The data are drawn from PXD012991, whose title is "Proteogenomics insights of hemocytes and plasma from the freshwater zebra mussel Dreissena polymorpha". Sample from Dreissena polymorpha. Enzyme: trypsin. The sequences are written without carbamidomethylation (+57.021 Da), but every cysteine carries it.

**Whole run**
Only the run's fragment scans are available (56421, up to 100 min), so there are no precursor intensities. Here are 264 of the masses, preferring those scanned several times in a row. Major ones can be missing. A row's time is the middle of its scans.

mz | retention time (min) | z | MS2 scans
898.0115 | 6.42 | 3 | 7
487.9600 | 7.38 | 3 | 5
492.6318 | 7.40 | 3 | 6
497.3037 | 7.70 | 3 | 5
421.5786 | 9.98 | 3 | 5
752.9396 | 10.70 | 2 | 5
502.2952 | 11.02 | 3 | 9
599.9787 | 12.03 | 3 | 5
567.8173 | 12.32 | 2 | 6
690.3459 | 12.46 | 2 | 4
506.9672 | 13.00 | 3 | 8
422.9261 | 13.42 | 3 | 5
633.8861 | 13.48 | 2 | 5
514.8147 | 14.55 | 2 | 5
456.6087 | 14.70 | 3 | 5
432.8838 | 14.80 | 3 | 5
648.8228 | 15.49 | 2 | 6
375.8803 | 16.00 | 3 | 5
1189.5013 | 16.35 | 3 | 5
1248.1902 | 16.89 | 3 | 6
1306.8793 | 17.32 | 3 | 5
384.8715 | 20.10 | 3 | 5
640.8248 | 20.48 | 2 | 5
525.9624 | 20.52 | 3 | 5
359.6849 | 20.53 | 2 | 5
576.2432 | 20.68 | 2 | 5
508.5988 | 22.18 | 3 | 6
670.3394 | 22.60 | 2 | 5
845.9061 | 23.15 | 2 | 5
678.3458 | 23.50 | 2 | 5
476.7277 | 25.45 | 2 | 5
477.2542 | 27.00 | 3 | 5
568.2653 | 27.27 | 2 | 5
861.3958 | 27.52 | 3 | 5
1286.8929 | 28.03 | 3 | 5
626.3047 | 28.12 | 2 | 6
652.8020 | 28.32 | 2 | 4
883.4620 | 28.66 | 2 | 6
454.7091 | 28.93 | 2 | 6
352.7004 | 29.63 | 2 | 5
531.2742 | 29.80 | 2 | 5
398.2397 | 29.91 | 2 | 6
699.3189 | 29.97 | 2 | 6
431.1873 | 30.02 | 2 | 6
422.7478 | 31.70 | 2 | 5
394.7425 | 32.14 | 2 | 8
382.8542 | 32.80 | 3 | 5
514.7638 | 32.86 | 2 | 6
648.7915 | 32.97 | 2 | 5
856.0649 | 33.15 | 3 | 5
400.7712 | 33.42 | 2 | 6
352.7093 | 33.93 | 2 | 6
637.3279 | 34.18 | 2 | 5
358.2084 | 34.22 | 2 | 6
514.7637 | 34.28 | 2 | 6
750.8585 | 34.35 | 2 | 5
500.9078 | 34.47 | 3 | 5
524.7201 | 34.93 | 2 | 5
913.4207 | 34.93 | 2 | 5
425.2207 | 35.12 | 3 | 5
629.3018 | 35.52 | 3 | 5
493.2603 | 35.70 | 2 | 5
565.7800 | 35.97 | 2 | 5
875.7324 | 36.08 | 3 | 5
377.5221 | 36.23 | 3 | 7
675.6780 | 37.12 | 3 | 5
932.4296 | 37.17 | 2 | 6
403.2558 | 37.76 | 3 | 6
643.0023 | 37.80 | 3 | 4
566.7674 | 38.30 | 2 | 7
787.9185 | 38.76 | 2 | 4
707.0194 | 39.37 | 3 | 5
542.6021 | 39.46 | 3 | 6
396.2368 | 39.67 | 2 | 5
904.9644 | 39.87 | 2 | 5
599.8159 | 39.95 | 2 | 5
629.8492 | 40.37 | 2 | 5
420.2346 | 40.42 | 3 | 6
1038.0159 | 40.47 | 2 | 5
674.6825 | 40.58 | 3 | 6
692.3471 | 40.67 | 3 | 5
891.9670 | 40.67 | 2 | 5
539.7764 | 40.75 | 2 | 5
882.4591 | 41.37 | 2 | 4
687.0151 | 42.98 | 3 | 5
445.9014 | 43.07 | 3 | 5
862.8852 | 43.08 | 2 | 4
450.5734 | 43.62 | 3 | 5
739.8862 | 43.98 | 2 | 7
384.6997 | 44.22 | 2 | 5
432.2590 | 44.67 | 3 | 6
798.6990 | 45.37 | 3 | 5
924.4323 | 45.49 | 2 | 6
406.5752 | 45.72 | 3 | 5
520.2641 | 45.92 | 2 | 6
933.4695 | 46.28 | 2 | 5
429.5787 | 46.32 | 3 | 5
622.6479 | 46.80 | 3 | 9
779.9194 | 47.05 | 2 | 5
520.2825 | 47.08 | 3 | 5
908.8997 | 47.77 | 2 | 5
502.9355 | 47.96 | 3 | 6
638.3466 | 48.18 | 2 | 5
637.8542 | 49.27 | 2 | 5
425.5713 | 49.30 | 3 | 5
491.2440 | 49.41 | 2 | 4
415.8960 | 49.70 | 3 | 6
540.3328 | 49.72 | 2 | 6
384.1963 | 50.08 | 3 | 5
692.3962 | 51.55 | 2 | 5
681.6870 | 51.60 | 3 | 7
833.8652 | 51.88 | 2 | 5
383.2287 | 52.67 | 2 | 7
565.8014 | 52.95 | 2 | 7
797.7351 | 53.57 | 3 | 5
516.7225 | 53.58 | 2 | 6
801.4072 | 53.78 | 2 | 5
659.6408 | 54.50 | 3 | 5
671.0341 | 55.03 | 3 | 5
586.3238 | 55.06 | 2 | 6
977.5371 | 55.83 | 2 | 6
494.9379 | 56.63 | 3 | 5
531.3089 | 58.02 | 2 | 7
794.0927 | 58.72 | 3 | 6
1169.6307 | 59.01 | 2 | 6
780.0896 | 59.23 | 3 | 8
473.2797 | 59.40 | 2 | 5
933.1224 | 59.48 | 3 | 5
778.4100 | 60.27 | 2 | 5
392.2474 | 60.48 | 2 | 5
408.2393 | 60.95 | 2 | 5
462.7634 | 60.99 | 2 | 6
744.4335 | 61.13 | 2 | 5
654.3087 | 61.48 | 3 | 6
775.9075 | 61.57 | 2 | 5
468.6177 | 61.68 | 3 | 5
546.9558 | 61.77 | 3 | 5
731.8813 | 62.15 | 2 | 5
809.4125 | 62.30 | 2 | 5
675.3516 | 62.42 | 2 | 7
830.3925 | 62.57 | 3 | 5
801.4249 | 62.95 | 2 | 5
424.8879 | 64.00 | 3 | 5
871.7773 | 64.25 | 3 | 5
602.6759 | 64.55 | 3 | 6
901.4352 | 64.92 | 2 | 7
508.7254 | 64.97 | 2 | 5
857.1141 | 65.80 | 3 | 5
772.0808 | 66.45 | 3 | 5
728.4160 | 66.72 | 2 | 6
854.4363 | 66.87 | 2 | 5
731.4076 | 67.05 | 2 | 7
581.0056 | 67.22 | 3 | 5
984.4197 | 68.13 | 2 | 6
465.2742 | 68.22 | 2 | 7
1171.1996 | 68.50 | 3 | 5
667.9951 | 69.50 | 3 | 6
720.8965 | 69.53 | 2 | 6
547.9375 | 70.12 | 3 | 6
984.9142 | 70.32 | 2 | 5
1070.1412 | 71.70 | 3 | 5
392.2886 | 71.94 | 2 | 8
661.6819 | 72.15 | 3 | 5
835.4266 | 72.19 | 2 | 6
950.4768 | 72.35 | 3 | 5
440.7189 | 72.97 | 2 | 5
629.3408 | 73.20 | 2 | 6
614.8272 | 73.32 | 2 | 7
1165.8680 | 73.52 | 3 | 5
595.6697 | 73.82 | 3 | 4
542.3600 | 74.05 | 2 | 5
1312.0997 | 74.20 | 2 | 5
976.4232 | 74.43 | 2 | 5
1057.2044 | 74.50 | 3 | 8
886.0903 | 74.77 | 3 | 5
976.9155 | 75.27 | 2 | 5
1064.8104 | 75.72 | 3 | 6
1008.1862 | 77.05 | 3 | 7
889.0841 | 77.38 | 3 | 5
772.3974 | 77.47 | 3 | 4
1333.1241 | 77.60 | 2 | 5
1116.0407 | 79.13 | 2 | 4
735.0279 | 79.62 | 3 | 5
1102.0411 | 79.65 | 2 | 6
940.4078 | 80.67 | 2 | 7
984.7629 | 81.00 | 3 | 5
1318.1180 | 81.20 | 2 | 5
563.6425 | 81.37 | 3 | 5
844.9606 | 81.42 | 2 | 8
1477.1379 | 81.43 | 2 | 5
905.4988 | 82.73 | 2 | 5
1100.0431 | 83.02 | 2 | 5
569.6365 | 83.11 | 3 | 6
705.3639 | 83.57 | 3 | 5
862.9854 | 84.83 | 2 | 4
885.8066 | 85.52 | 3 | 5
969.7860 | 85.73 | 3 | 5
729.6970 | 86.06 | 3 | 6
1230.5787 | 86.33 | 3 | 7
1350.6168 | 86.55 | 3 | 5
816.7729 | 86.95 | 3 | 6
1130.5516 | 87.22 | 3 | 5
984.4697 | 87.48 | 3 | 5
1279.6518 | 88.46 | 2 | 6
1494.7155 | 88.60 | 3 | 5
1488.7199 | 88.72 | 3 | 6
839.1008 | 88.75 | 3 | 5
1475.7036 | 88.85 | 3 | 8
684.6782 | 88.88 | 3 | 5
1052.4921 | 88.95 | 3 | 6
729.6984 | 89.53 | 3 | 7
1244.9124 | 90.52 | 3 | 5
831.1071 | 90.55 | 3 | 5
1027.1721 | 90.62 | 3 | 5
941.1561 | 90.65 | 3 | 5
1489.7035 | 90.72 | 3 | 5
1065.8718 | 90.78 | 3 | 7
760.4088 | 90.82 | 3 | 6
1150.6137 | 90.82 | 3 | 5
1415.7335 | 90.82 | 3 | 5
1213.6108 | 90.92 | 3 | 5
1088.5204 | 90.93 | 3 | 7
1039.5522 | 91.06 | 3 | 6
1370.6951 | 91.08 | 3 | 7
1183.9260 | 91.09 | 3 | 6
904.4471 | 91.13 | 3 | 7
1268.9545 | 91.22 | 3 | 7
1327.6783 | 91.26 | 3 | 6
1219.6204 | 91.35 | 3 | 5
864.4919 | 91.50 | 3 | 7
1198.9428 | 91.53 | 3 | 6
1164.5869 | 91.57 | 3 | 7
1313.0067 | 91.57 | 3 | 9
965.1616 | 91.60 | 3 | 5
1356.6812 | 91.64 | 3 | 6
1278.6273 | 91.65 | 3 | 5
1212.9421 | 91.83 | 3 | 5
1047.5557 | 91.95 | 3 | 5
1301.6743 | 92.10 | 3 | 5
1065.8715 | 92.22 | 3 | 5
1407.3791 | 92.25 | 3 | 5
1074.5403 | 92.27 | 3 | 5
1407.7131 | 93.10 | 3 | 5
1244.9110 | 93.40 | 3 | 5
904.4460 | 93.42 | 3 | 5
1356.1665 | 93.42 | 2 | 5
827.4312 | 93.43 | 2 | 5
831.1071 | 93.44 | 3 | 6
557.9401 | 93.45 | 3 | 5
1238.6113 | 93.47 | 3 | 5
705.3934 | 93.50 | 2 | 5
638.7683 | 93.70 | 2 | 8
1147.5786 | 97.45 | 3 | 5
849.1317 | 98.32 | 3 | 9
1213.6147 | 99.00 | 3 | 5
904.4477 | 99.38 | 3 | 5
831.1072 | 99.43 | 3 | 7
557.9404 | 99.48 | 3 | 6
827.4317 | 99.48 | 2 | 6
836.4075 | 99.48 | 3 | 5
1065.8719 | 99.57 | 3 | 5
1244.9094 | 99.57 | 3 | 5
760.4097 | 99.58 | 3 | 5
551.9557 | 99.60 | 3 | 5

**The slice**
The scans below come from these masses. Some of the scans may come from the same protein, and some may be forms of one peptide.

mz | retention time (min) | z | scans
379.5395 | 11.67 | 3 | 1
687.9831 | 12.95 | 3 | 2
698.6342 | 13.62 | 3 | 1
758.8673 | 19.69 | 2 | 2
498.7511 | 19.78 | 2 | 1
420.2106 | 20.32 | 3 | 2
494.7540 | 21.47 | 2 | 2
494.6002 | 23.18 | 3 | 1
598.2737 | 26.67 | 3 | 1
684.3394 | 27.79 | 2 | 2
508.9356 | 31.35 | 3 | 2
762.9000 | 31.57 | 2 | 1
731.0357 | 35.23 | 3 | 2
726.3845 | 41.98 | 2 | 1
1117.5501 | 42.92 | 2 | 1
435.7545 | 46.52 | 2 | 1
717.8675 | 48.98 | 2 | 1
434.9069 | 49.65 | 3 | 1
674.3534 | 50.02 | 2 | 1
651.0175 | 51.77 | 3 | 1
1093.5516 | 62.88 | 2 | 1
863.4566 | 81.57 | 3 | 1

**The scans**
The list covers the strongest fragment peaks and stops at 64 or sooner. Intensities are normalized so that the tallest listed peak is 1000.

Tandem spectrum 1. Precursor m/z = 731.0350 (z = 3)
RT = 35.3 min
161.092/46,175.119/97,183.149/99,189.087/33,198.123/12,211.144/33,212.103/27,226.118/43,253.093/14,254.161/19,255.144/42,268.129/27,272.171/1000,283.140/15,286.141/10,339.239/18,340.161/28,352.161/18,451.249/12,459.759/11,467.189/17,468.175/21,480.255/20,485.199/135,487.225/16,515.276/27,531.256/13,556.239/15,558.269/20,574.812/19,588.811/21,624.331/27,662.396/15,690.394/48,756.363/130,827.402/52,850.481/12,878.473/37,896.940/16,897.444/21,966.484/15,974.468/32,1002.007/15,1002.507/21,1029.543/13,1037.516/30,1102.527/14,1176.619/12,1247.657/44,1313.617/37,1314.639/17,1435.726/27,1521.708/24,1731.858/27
Fragment ions: 175.119 = y1 +R | 272.171 = y2 +P | 531.256 = y5 +GSD | 756.363 = y7 +PQ | 827.402 = y8 +A | 974.468 = y9 +F | 1102.527 = y10 +Q | 1313.617 = y12 +PN | 896.940 = y16^2+ | 1002.007 = y18^2+ +PI | 189.087 = b2 +ST | 286.141 = b3 +P | 878.473 = b8 | 1435.726 = b13 | 254.161 = y2-H2O | 255.144 = y2-NH3 | 268.129 = b3-H2O | 161.092 = a2 | 850.481 = a8 | 183.149 = int. PI-CO | 198.123 = int. PQ-CO | 211.144 = int. PI | 212.103 = int. PN | 226.118 = int. PQ | 253.093 = int. DH | 283.140 = int. PQG | 339.239 = int. PIK | 340.161 = int. PNQ | 352.161 = int. VDH | 480.255 = int. KVDH | 485.199 = int. PQGSD | 558.269 = int. PNQFA | 690.394 = int. PIKVDH | 897.444 = y16^2+ 13C | 1002.507 = y18^2+ 13C
Shortlist: {"STPIKVDHPNQFAPQGSDPR": "firm"}

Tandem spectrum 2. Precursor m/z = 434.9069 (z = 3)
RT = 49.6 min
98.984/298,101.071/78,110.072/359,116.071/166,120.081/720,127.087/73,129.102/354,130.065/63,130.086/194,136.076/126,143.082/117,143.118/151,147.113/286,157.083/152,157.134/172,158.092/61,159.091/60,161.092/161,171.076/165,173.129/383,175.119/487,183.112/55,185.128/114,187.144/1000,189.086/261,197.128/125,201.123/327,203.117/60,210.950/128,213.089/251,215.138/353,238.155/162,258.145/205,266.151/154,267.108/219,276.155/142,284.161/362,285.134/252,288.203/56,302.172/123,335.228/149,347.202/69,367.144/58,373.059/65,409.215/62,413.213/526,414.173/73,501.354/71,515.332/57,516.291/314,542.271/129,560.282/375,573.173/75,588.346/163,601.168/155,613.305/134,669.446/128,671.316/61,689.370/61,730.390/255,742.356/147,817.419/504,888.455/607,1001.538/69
Fragment ions: 147.113 = y1 +K | 276.155 = y2 +E | 413.213 = y3 +H | 560.282 = y4 +F | 730.390 = y6 +GI | 817.419 = y7 +S | 409.215 = y7^2+ | 888.455 = y8 +A | 1001.538 = y9 +L | 201.123 = b2 +IS | 302.172 = b3 +T | 129.102 = y1-H2O | 130.086 = y1-NH3 | 258.145 = y2-H2O | 130.065 = y2-NH3^2+ | 542.271 = y4-H2O | 183.112 = b2-H2O | 284.161 = b3-H2O | 173.129 = a2 | 157.134 = int. LA-CO | 161.092 = int. ST-CO | 171.076 = int. ST-H2O | 185.128 = int. LA | 187.144 = int. TL-CO | 189.086 = int. ST | 197.128 = int. TL-H2O | 215.138 = int. TL | 267.108 = int. HE | 285.134 = int. FH | 110.072 = immonium H | 120.081 = immonium F
Shortlist: {"ISTLASGIFHEK": "firm"}

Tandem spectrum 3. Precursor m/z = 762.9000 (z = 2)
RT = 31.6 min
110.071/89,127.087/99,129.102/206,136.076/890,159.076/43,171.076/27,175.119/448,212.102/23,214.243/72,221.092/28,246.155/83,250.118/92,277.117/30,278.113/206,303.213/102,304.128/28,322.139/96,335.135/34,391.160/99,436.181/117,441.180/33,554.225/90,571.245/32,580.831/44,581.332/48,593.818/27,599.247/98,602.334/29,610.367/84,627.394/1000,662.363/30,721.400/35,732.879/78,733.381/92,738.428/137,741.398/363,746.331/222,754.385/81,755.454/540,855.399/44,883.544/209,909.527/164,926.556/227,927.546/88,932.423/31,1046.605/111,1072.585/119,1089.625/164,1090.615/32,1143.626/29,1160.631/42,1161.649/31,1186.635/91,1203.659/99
Fragment ions: 175.119 = y1 +R | 303.213 = y2 +K | 627.394 = y5 +PNL | 755.454 = y6 +Q | 926.556 = y7 +K(carb) | 1089.625 = y8 +Y | 1203.659 = y9 +N | 602.334 = y9^2+ | 159.076 = b2 +TG | 322.139 = b3 +Y | 436.181 = b4 +N | 599.247 = b5 +Y | 610.367 = y5-NH3 | 738.428 = y6-NH3 | 909.527 = y7-NH3 | 1072.585 = y8-NH3 | 1186.635 = y9-NH3 | 593.818 = y9-NH3^2+ | 304.128 = b3-H2O | 754.385 = precursor-NH3^2+ | 212.102 = int. PN | 221.092 = int. GY | 250.118 = int. YN-CO | 278.113 = int. YN | 335.135 = int. GYN | 441.180 = int. YNY | 136.076 = immonium Y
Shortlist: {"TGYNYK(carb)QPNLKR": "good"}

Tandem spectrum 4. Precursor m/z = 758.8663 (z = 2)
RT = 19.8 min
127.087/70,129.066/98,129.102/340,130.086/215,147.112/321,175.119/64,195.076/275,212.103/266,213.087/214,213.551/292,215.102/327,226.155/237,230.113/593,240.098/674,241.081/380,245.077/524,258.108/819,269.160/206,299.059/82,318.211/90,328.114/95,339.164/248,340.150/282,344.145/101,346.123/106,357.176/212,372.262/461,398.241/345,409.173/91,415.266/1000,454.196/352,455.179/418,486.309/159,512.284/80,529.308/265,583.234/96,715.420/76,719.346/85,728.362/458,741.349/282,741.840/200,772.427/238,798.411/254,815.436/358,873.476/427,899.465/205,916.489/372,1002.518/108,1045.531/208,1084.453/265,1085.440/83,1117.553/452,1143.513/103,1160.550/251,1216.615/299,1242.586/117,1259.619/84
Fragment ions: 147.112 = y1 +K | 318.211 = y2 +K(carb) | 415.266 = y3 +P | 529.308 = y4 +N | 815.436 = y7 +GTQ | 916.489 = y8 +T | 1045.531 = y9 +E | 1160.550 = y10 +D | 1259.619 = y11 +V | 258.108 = b2 +QE | 357.176 = b3 +V | 129.102 = y1-H2O | 130.086 = y1-NH3 | 398.241 = y3-NH3 | 512.284 = y4-NH3 | 798.411 = y7-NH3 | 1242.586 = y11-NH3 | 240.098 = b2-H2O | 241.081 = b2-NH3 | 339.164 = b3-H2O | 340.150 = b3-NH3 | 454.196 = b4-H2O | 455.179 = b4-NH3 | 583.234 = b5-H2O | 1084.453 = b10-H2O | 1085.440 = b10-NH3 | 230.113 = a2 | 212.103 = int. NP | 215.102 = int. VD | 245.077 = int. DE | 269.160 = int. PK(carb) | 328.114 = int. DET-H2O | 344.145 = int. EVD | 346.123 = int. DET
Shortlist: {"QEVDETGTQNPK(carb)K": "good"}

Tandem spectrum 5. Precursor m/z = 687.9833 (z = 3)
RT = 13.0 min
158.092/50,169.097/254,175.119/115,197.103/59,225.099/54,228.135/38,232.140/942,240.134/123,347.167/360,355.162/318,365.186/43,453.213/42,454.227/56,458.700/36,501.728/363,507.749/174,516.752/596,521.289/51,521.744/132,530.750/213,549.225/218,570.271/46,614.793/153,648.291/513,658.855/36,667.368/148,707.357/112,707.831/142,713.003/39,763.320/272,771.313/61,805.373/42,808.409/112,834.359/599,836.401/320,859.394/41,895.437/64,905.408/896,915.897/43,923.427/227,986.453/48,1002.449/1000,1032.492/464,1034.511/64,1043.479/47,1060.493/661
Fragment ions: 175.119 = y1 +R | 232.140 = y2 +G | 347.167 = y3 +D | 549.225 = y5 +SD | 648.291 = y6 +V | 763.320 = y7 +D | 834.359 = y8 +A | 1002.449 = y10 +PA | 501.728 = y10^2+ | 228.135 = b2 +VQ | 521.289 = b4 +HR | 707.357 = b6 +GE | 836.401 = b7 +E | 923.427 = b8 +S | 1060.493 = b9 +H | 530.750 = b9^2+ | 614.793 = b11^2+ +PA | 707.831 = b13^2+ +AD | 915.897 = b17^2+ | 158.092 = y1-NH3 | 453.213 = b8-H2O^2+ | 521.744 = b9-H2O^2+ | 570.271 = b10-H2O^2+ | 808.409 = a7 | 895.437 = a8 | 1032.492 = a9 | 169.097 = int. PA | 197.103 = int. SH-CO | 225.099 = int. SH | 240.134 = int. PAA | 355.162 = int. PAAD | 454.227 = int. PAADV
Shortlist: {"VQHRGEESHPAADVSDDGR": "firm"}

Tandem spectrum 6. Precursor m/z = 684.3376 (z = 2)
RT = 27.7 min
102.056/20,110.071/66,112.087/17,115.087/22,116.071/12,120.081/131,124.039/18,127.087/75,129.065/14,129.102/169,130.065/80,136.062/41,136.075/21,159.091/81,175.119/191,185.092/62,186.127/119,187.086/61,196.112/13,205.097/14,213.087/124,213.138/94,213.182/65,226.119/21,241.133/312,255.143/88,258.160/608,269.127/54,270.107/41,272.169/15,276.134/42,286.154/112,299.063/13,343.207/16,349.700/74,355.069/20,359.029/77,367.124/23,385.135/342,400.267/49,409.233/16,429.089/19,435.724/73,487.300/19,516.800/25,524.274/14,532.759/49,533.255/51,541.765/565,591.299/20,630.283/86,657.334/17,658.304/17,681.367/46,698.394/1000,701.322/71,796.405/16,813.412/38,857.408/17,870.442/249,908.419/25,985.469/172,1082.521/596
Fragment ions: 175.119 = y1 +R | 400.267 = y3 +PK | 487.300 = y4 +S | 698.394 = y6 +PN | 349.700 = y6^2+ | 870.442 = y8 +GD | 435.724 = y8^2+ | 985.469 = y9 +D | 1082.521 = y10 +P | 541.765 = y10^2+ | 591.299 = y11^2+ +V | 286.154 = b2 +WV | 681.367 = y6-NH3 | 532.759 = y10-H2O^2+ | 533.255 = y10-NH3^2+ | 258.160 = a2 | 185.092 = int. SP | 213.087 = int. PD | 270.107 = int. PDG | 385.135 = int. PDGD | 112.087 = immonium R-NH3 | 159.091 = immonium W
Shortlist: {"WVPDGDPNSPKR": "firm"}

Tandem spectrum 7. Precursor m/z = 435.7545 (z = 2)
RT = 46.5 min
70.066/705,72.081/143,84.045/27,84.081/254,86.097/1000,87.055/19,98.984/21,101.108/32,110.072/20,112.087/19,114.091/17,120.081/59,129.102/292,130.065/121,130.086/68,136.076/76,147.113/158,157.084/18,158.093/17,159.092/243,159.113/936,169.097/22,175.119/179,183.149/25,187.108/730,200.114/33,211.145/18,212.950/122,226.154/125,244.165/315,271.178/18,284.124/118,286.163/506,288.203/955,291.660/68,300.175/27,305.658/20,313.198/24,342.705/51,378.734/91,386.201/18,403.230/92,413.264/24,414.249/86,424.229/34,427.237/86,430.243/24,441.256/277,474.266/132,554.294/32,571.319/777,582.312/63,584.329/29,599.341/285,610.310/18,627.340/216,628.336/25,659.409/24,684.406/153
Fragment ions: 175.119 = y1 +R | 403.230 = y3 +EV | 474.266 = y4 +A | 571.319 = y5 +P | 286.163 = y5^2+ | 684.406 = y6 +L | 342.705 = y6^2+ | 187.108 = b2 +SV | 158.093 = y1-NH3 | 386.201 = y3-NH3 | 554.294 = y5-NH3 | 169.097 = b2-H2O | 159.113 = a2 | 183.149 = int. LP-CO | 211.145 = int. LP | 70.066 = immonium P | 72.081 = immonium V | 84.045 = immonium E-H2O | 86.097 = immonium L/I | 112.087 = immonium R-NH3
Shortlist: {"SVLPAEVR": "fair"}

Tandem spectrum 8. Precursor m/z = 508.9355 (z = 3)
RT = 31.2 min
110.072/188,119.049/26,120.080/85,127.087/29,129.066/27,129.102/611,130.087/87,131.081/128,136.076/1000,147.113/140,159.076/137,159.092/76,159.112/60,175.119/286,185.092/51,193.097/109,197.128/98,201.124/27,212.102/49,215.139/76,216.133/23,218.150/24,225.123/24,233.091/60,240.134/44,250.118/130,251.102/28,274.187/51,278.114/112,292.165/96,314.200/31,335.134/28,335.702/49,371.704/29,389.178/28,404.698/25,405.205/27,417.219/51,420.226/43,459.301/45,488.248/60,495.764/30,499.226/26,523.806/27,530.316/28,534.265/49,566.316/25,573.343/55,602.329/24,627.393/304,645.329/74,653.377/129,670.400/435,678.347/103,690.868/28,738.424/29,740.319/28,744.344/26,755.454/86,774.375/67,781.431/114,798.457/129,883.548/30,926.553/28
The same neutral mass as scan 3, at another charge and at about the same time. A modification may sit on another residue here, which would move the fragments between the two sites. The peaks in common include scan 3's b2, y1, y7 and y9^2+.
Fragment ions: 175.119 = y1 +R | 459.301 = y3 +LK(carb) | 573.343 = y4 +N | 670.400 = y5 +P | 335.702 = y5^2+ | 798.457 = y6 +Q | 926.553 = y7 +K | 602.329 = y9^2+ +NY | 159.076 = b2 +TG | 653.377 = y5-NH3 | 781.431 = y6-NH3 | 131.081 = a2 | 212.102 = int. PN | 250.118 = int. YN-CO | 278.114 = int. YN | 292.165 = int. YK | 335.134 = int. GYN | 420.226 = int. YKQ | 534.265 = int. NYKQ | 136.076 = immonium Y
Shortlist: {"TGYNYKQPNLK(carb)R": "good"}

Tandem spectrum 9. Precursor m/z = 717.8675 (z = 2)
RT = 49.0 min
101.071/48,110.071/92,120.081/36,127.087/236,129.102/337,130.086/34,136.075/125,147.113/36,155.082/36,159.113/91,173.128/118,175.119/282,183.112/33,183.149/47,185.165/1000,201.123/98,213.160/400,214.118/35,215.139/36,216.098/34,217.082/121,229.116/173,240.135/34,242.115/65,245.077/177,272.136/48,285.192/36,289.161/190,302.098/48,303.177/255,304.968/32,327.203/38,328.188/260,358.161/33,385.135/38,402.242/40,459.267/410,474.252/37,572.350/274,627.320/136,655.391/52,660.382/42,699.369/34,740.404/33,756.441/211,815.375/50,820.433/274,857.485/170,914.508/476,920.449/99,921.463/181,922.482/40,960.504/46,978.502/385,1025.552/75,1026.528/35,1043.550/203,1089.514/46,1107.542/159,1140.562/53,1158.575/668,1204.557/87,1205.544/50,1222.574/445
Fragment ions: 175.119 = y1 +R | 289.161 = y2 +N | 402.242 = y3 +I | 459.267 = y4 +G | 572.350 = y5 +L | 820.433 = y7 +TM(ox) | 978.502 = y9 +GT | 1107.542 = y10 +E | 1222.574 = y11 +D | 213.160 = b2 +VL | 328.188 = b3 +D | 272.136 = y2-NH3 | 655.391 = y6-CH4SO | 857.485 = y8-CH4SO | 914.508 = y9-CH4SO | 1043.550 = y10-CH4SO | 1158.575 = y11-CH4SO | 1204.557 = y11-H2O | 1205.544 = y11-NH3 | 185.165 = a2 | 201.123 = int. LD-CO | 217.082 = int. DE-CO | 229.116 = int. LD | 245.077 = int. DE | 302.098 = int. DEG | 358.161 = int. LDE
Shortlist: {"VLDEGTTM(ox)LGINR": "firm"}

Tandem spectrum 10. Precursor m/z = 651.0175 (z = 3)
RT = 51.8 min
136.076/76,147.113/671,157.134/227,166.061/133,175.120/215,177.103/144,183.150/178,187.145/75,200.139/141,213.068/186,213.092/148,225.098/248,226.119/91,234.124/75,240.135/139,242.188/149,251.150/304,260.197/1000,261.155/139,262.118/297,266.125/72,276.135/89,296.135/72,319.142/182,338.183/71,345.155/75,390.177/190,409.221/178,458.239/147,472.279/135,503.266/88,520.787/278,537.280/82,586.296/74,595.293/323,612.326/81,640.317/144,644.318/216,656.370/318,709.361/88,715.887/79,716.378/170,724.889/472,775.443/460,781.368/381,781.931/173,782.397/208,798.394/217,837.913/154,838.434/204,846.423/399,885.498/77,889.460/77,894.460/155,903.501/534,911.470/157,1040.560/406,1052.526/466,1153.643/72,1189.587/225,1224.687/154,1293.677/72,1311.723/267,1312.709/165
Fragment ions: 147.113 = y1 +K | 260.197 = y2 +I | 472.279 = y4 +PD | 775.443 = y6 +FR | 903.501 = y7 +Q | 1040.560 = y8 +H | 520.787 = y8^2+ | 1153.643 = y9 +I | 1224.687 = y10 +A | 1311.723 = y11 +S | 656.370 = y11^2+ | 724.889 = y12^2+ +H | 276.135 = b3 +AGF | 390.177 = b4 +N | 503.266 = b5 +L | 640.317 = b6 +H | 798.394 = b8 +SA | 911.470 = b9 +I | 846.423 = b15^2+ | 242.188 = y2-H2O | 885.498 = y7-H2O | 715.887 = y12-H2O^2+ | 716.378 = y12-NH3^2+ | 781.368 = b8-NH3 | 894.460 = b9-NH3 | 837.913 = b15-NH3^2+ | 612.326 = a6 | 225.098 = int. HS | 234.124 = int. FN-CO | 251.150 = int. LH | 262.118 = int. FN | 266.125 = int. HQ | 296.135 = int. HSA | 319.142 = int. GFN | 338.183 = int. LHS | 409.221 = int. LHSA
Shortlist: {"AGFNLHSAIHQFRPDIK": "firm"}

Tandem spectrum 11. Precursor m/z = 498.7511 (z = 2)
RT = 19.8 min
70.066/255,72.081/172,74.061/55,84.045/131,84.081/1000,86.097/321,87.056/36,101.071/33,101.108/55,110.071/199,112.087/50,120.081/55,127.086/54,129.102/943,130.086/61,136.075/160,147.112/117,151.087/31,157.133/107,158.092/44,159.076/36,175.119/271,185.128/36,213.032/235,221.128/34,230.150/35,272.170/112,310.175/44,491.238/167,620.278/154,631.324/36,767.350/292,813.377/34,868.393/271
Fragment ions: 175.119 = y1 +R | 491.238 = y4 +MAN | 620.278 = y5 +E | 767.350 = y6 +F | 868.393 = y7 +T | 230.150 = b2 +KT | 158.092 = y1-NH3 | 101.108 = a1 | 74.061 = immonium T | 84.045 = immonium E-H2O | 84.081 = immonium K-NH3 | 87.056 = immonium N | 112.087 = immonium R-NH3 | 120.081 = immonium F
Shortlist: {"KTFEMANR": "firm"}

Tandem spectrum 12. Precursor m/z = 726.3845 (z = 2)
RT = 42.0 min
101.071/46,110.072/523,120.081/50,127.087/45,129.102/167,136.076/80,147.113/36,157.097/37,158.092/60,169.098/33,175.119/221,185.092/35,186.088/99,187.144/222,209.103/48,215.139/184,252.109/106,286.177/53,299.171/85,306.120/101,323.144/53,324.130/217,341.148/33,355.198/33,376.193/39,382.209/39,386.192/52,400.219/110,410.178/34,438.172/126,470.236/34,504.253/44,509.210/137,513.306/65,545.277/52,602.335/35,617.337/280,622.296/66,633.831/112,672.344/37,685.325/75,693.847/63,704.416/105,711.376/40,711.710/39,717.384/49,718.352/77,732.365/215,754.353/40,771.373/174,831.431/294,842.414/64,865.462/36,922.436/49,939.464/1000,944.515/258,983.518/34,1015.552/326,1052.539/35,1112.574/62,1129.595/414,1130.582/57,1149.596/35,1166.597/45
Fragment ions: 175.119 = y1 +R | 545.277 = y4 +NQQ | 771.373 = y6 +PE | 386.192 = y6^2+ | 842.414 = y7 +A | 939.464 = y8 +P | 470.236 = y8^2+ | 1052.539 = y9 +L | 1166.597 = y10 +N | 215.139 = b2 +TL | 286.177 = b3 +A | 400.219 = b4 +N | 513.306 = b5 +L | 1149.596 = b11 | 158.092 = y1-NH3 | 754.353 = y6-NH3 | 922.436 = y8-NH3 | 382.209 = b4-H2O | 187.144 = a2 | 717.384 = precursor-H2O^2+ | 299.171 = int. LAN | 341.148 = int. PEN | 101.071 = immonium Q
Shortlist: {"TLANLPAPENQQR": "firm"}

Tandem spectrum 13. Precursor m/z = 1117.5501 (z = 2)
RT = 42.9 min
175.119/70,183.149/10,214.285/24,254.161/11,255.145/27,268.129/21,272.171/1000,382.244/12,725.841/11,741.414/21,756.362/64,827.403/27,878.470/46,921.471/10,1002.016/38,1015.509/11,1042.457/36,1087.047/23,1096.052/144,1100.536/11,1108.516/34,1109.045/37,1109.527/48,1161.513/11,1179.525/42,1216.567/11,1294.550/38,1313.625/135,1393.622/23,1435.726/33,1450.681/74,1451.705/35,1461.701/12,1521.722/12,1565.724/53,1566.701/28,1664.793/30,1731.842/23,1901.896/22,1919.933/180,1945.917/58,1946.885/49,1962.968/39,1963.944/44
Fragment ions: 175.119 = y1 +R | 272.171 = y2 +P | 756.362 = y7 | 827.403 = y8 +A | 1216.567 = y11 +NQF | 1313.625 = y12 +P | 1450.681 = y13 +H | 725.841 = y13^2+ | 1565.724 = y14 +D | 1664.793 = y15 +V | 921.471 = b8 | 254.161 = y2-H2O | 255.145 = y2-NH3 | 268.129 = b3-H2O | 1461.701 = b13-NH3 | 1945.917 = b18-NH3 | 1109.045 = precursor-NH3^2+ | 382.244 = int. PIK(carb)
Shortlist: {"STPIK(carb)VDHPNQFAPQGSDPR": "speculative", "(carb)-STPIKVDHPNQFAPQGSDPR": "speculative"}
Positional isomers that this scan does not fully resolve.

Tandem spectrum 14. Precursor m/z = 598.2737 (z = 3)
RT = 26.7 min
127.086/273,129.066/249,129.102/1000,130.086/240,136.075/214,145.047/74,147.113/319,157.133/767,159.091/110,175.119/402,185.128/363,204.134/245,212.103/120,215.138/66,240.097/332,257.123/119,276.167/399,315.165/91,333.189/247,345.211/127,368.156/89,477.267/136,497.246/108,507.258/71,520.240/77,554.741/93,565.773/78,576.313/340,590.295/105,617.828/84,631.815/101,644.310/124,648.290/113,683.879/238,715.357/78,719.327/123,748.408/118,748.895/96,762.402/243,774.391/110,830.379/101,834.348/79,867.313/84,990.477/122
Fragment ions: 175.119 = y1 +R | 276.167 = y2 +T | 520.240 = y4 +ED | 648.290 = y5 +Q | 719.327 = y6 +A | 834.348 = y7 +D | 497.246 = b4 | 644.310 = b5 +F | 715.357 = b6 +A | 830.379 = b7 +D
Shortlist: {"ERPNFADQDAQEDTR picked at isotope +1": "good"}

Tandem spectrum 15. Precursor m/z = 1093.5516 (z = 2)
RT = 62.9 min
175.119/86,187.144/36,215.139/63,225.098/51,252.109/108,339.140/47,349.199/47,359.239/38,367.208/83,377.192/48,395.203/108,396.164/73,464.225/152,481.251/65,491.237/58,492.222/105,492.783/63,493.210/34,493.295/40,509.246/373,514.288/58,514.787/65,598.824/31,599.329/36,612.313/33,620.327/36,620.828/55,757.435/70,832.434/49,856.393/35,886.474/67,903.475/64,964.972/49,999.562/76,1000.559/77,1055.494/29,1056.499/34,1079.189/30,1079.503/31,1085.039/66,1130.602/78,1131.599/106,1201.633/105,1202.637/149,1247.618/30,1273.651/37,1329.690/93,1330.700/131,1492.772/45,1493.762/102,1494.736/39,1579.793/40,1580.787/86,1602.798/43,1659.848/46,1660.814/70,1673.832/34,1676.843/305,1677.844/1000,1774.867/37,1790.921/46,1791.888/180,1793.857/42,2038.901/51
Fragment ions: no ion series assigned
Shortlist: no confident match

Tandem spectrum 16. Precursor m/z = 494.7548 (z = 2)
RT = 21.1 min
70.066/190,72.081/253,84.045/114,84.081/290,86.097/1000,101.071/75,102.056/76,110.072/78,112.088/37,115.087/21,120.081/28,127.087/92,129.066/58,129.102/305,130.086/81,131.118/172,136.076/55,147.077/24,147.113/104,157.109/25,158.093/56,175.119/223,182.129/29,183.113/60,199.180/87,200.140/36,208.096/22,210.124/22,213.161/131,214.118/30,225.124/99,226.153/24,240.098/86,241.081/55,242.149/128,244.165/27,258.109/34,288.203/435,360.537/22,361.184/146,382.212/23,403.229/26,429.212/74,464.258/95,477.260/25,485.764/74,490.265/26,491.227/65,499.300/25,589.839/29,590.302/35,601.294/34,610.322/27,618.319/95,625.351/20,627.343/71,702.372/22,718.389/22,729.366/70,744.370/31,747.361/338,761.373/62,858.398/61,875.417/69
Fragment ions: 175.119 = y1 +R | 288.203 = y2 +L | 403.229 = y3 +D | 490.265 = y4 +S | 618.319 = y5 +Q | 747.361 = y6 +E | 875.417 = y7 +Q | 242.149 = b2 +IQ | 157.109 = y1-H2O | 158.093 = y1-NH3 | 601.294 = y5-NH3 | 858.398 = y7-NH3 | 429.212 = y7-H2O^2+ | 225.124 = b2-NH3 | 240.098 = int. QE-H2O | 258.109 = int. QE | 84.045 = immonium E-H2O | 86.097 = immonium L/I | 101.071 = immonium Q | 102.056 = immonium E | 112.088 = immonium R-NH3
Shortlist: {"IQEQSDLR": "firm"}

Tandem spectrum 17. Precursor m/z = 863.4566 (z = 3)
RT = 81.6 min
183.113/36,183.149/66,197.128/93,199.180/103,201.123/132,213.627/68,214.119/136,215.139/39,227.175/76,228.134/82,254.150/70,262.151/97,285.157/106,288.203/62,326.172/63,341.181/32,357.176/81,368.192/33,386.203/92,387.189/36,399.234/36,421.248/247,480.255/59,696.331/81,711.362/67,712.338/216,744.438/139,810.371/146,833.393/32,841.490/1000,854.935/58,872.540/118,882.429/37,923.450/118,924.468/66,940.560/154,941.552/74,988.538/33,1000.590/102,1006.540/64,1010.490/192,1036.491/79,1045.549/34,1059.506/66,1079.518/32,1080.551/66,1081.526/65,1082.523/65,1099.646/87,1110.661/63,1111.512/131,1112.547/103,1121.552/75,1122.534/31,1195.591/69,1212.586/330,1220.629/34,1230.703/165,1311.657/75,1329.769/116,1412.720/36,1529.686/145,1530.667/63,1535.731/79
Fragment ions: 480.255 = y4 | 696.331 = y6 +SE | 810.371 = y7 +N | 923.450 = y8 +L | 1010.490 = y9 +S | 1212.586 = y11 +TT | 1311.657 = y12 +V | 1412.720 = y13 +T | 214.119 = b2 +VN | 285.157 = b3 +A | 386.203 = b4 +T | 711.362 = b7 +PVE | 1006.540 = b10 +PVV | 368.192 = b4-H2O | 988.538 = b10-H2O | 326.172 = int. PVE
Shortlist: {"VNATPVEPVVVATVTTSLNSEASFR": "firm"}

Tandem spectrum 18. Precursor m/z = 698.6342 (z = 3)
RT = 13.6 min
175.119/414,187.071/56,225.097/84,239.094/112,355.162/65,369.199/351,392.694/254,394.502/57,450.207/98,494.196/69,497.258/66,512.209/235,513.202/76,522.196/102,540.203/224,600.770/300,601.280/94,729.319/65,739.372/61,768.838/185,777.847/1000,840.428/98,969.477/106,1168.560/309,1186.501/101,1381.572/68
Fragment ions: 175.119 = y1 +R | 369.199 = y3 +GH | 392.694 = y7^2+ | 450.207 = y8^2+ +D | 600.770 = y11^2+ +VSD | 729.319 = y14^2+ +AAD | 777.847 = y15^2+ +P | 187.071 = b2 +GE | 540.203 = b5 +ESH | 768.838 = y15-H2O^2+ | 522.196 = b5-H2O | 512.209 = a5 | 225.097 = int. SH | 355.162 = int. PAAD
Shortlist: {"GEESHPAADVSDDGRSDGHR": "good"}

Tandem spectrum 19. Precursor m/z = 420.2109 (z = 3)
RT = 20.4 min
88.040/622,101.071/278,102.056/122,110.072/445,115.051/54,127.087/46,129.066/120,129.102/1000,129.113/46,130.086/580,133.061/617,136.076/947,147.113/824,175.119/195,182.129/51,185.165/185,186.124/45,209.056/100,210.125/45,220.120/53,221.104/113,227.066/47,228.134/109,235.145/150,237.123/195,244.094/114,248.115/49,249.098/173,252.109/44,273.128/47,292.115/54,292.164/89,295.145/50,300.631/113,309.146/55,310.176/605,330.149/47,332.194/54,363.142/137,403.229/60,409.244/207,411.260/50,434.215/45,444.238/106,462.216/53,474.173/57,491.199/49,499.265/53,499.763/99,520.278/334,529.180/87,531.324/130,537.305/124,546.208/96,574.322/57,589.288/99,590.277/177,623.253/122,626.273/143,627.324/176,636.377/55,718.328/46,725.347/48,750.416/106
Fragment ions: 147.113 = y1 +K | 310.176 = y2 +Y | 409.244 = y3 +V | 537.305 = y4 +Q | 636.377 = y5 +V | 750.416 = y6 +N | 444.238 = y7^2+ +H | 244.094 = b2 +DQ | 623.253 = b5 +QHN | 129.102 = y1-H2O | 130.086 = y1-NH3 | 292.164 = y2-H2O | 520.278 = y4-NH3 | 499.763 = y8-NH3^2+ | 227.066 = b2-NH3 | 491.199 = b4-H2O | 88.040 = a1 | 228.134 = int. VQ | 252.109 = int. HN | 101.071 = immonium Q | 110.072 = immonium H | 136.076 = immonium Y
Shortlist: {"DQQHNVQVYK": "firm"}

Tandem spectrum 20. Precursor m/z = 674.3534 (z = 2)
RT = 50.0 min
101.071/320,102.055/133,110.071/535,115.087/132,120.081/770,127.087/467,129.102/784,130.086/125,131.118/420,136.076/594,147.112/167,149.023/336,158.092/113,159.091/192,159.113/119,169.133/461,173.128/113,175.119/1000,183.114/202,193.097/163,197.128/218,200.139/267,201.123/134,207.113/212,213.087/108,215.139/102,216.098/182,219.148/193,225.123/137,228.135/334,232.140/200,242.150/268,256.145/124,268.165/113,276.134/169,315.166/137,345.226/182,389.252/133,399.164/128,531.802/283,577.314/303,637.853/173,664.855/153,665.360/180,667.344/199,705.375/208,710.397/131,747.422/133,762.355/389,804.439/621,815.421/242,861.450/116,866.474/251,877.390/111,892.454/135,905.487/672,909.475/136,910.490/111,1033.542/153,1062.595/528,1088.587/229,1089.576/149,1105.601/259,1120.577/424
Fragment ions: 175.119 = y1 +R | 232.140 = y2 +G | 345.226 = y3 +L | 577.314 = y5 +TM | 747.422 = y7 +GI | 804.439 = y8 +G | 905.487 = y9 +T | 1033.542 = y10 +Q | 1120.577 = y11 +S | 228.135 = b2 +IN | 315.166 = b3 +S | 158.092 = y1-NH3 | 200.139 = a2 | 665.360 = precursor-H2O^2+ | 216.098 = int. TGG | 101.071 = immonium Q
Shortlist: {"INSQTGGITMLGR": "firm"}

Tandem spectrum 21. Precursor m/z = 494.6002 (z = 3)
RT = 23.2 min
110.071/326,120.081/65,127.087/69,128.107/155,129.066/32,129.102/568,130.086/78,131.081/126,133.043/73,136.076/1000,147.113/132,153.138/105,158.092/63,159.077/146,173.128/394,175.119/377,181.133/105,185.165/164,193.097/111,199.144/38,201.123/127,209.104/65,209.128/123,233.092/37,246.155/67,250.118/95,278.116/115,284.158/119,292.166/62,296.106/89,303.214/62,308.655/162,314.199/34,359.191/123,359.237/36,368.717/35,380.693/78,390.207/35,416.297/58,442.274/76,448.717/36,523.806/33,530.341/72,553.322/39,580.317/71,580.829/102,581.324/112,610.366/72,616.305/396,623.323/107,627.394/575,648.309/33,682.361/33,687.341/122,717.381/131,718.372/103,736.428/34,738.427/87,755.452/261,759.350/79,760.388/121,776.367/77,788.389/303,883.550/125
Against scan 8, this peptide measures about 43.01 Da lighter. Shared peaks include scan 8's b2 and y1. Shifted by that mass, divided by the ion's charge: that scan's y3 to 416.297, y4 to 530.341, y5 to 627.394, y5^2+ to 314.199, y6 to 755.452.
Fragment ions: 175.119 = y1 +R | 303.214 = y2 +K | 416.297 = y3 +L | 530.341 = y4 +N | 627.394 = y5 +P | 314.199 = y5^2+ | 755.452 = y6 +Q | 883.550 = y7 +K | 442.274 = y7^2+ | 523.806 = y8^2+ +Y | 580.829 = y9^2+ +N | 159.077 = b2 +TG | 158.092 = y1-NH3 | 610.366 = y5-NH3 | 738.427 = y6-NH3 | 682.361 = y11-NH3^2+ | 131.081 = a2 | 136.076 = immonium Y
Shortlist: {"TGYNYKQPNLKR": "firm"}

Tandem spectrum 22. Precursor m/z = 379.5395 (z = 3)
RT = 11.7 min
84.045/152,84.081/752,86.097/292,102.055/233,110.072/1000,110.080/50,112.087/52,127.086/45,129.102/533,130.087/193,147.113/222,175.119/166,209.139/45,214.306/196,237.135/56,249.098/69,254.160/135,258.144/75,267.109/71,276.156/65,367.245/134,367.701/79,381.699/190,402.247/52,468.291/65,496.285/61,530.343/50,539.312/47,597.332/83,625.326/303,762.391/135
Fragment ions: 147.113 = y1 +K | 276.156 = y2 +E | 254.160 = b2 +RP | 367.245 = b3 +I | 496.285 = b4 +E | 625.326 = b5 +E | 762.391 = b6 +H | 381.699 = b6^2+ | 129.102 = y1-H2O | 130.087 = y1-NH3 | 258.144 = y2-H2O | 237.135 = b2-NH3 | 175.119 = b3-H2O^2+ | 468.291 = a4 | 597.332 = a5 | 249.098 = int. EH-H2O | 267.109 = int. EH | 84.045 = immonium E-H2O | 84.081 = immonium K-NH3 | 86.097 = immonium L/I | 102.055 = immonium E | 110.072 = immonium H | 112.087 = immonium R-NH3
Shortlist: {"RPIEEHVEK": "firm"}

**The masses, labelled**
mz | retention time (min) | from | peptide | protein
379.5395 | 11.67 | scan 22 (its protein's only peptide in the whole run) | RPIEEHVEK | Nostrin (A0A9D4C4D1) (rests on one peptide)
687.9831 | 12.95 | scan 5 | VQHRGEESHPAADVSDDGR | Class II aldolase/adducin N-terminal domain-containing protein (A0A9D4ITJ5)
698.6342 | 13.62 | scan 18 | GEESHPAADVSDDGRSDGHR | Class II aldolase/adducin N-terminal domain-containing protein (A0A9D4ITJ5)
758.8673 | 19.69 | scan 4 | QEVDETGTQNPK(carb)K | Class II aldolase/adducin N-terminal domain-containing protein (A0A9D4ITJ5)
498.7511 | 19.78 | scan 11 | KTFEMANR | Class II aldolase/adducin N-terminal domain-containing protein (A0A9D4ITJ5)
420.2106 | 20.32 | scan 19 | DQQHNVQVYK | Class II aldolase/adducin N-terminal domain-containing protein (A0A9D4ITJ5)
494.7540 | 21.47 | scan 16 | IQEQSDLR | EIF3j (A0A9D4QR47)
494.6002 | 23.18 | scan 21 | TGYNYKQPNLKR | Class II aldolase/adducin N-terminal domain-containing protein (A0A9D4ITJ5)
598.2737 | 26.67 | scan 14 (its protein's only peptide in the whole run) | ERPNFADQDAQEDTR picked at isotope +1 | Nostrin (A0A9D4C4D1) (rests on one peptide)
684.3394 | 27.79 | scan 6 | WVPDGDPNSPKR | Class II aldolase/adducin N-terminal domain-containing protein (A0A9D4ITJ5)
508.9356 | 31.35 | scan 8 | TGYNYKQPNLK(carb)R | Class II aldolase/adducin N-terminal domain-containing protein (A0A9D4ITJ5)
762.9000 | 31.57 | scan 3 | TGYNYK(carb)QPNLKR | Class II aldolase/adducin N-terminal domain-containing protein (A0A9D4ITJ5)
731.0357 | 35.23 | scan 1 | STPIKVDHPNQFAPQGSDPR | Class II aldolase/adducin N-terminal domain-containing protein (A0A9D4ITJ5)
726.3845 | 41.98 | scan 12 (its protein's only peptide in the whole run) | TLANLPAPENQQR | t-SNARE coiled-coil homology domain-containing protein (A0A9D3YCL5) (rests on one peptide)
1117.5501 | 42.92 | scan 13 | STPIK(carb)VDHPNQFAPQGSDPR (only a guess) | Class II aldolase/adducin N-terminal domain-containing protein (A0A9D4ITJ5), if the peptide is right
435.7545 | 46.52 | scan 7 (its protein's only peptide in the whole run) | SVLPAEVR (uncertain) | DDB1- and CUL4-associated factor 15 WD40 repeat-containing domain-containing protein (A0A9D4L8V4), if the peptide is right (rests on one peptide)
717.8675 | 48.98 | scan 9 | VLDEGTTM(ox)LGINR | Class II aldolase/adducin N-terminal domain-containing protein (A0A9D4ITJ5)
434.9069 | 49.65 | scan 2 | ISTLASGIFHEK | EIF3j (A0A9D4QR47)
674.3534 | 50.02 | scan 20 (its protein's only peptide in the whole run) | INSQTGGITMLGR | Acetoacetyl-CoA synthetase (A0A9D4MYX9) (rests on one peptide)
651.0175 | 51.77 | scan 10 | AGFNLHSAIHQFRPDIK | Class II aldolase/adducin N-terminal domain-containing protein (A0A9D4ITJ5)
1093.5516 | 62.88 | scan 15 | unlabelled | -
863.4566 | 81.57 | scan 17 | VNATPVEPVVVATVTTSLNSEASFR | Class II aldolase/adducin N-terminal domain-containing protein (A0A9D4ITJ5)

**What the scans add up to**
- Scans 1, 3, 4, 5, 6, 8, 9, 10, 11, 17, 18, 19 and 21: 11 peptides of Class II aldolase/adducin N-terminal domain-containing protein (DPMN_165753, A0A9D4ITJ5). These scans cover residues 36-65, 179-186, 219-230, 292-304, 308-339, 410-419 and 477-525 of its 685 residues. Scan 13 may belong here too.
- Scans 2 and 16: 2 peptides of EIF3j (DPMN_113577, A0A9D4QR47). These scans cover residues 107-114 and 181-192 of its 240 residues.
- Scans 14 and 22: 2 peptides of Nostrin (DPMN_059653, A0A9D4C4D1). These scans cover residues 157-165 and 370-384 of its 542 residues.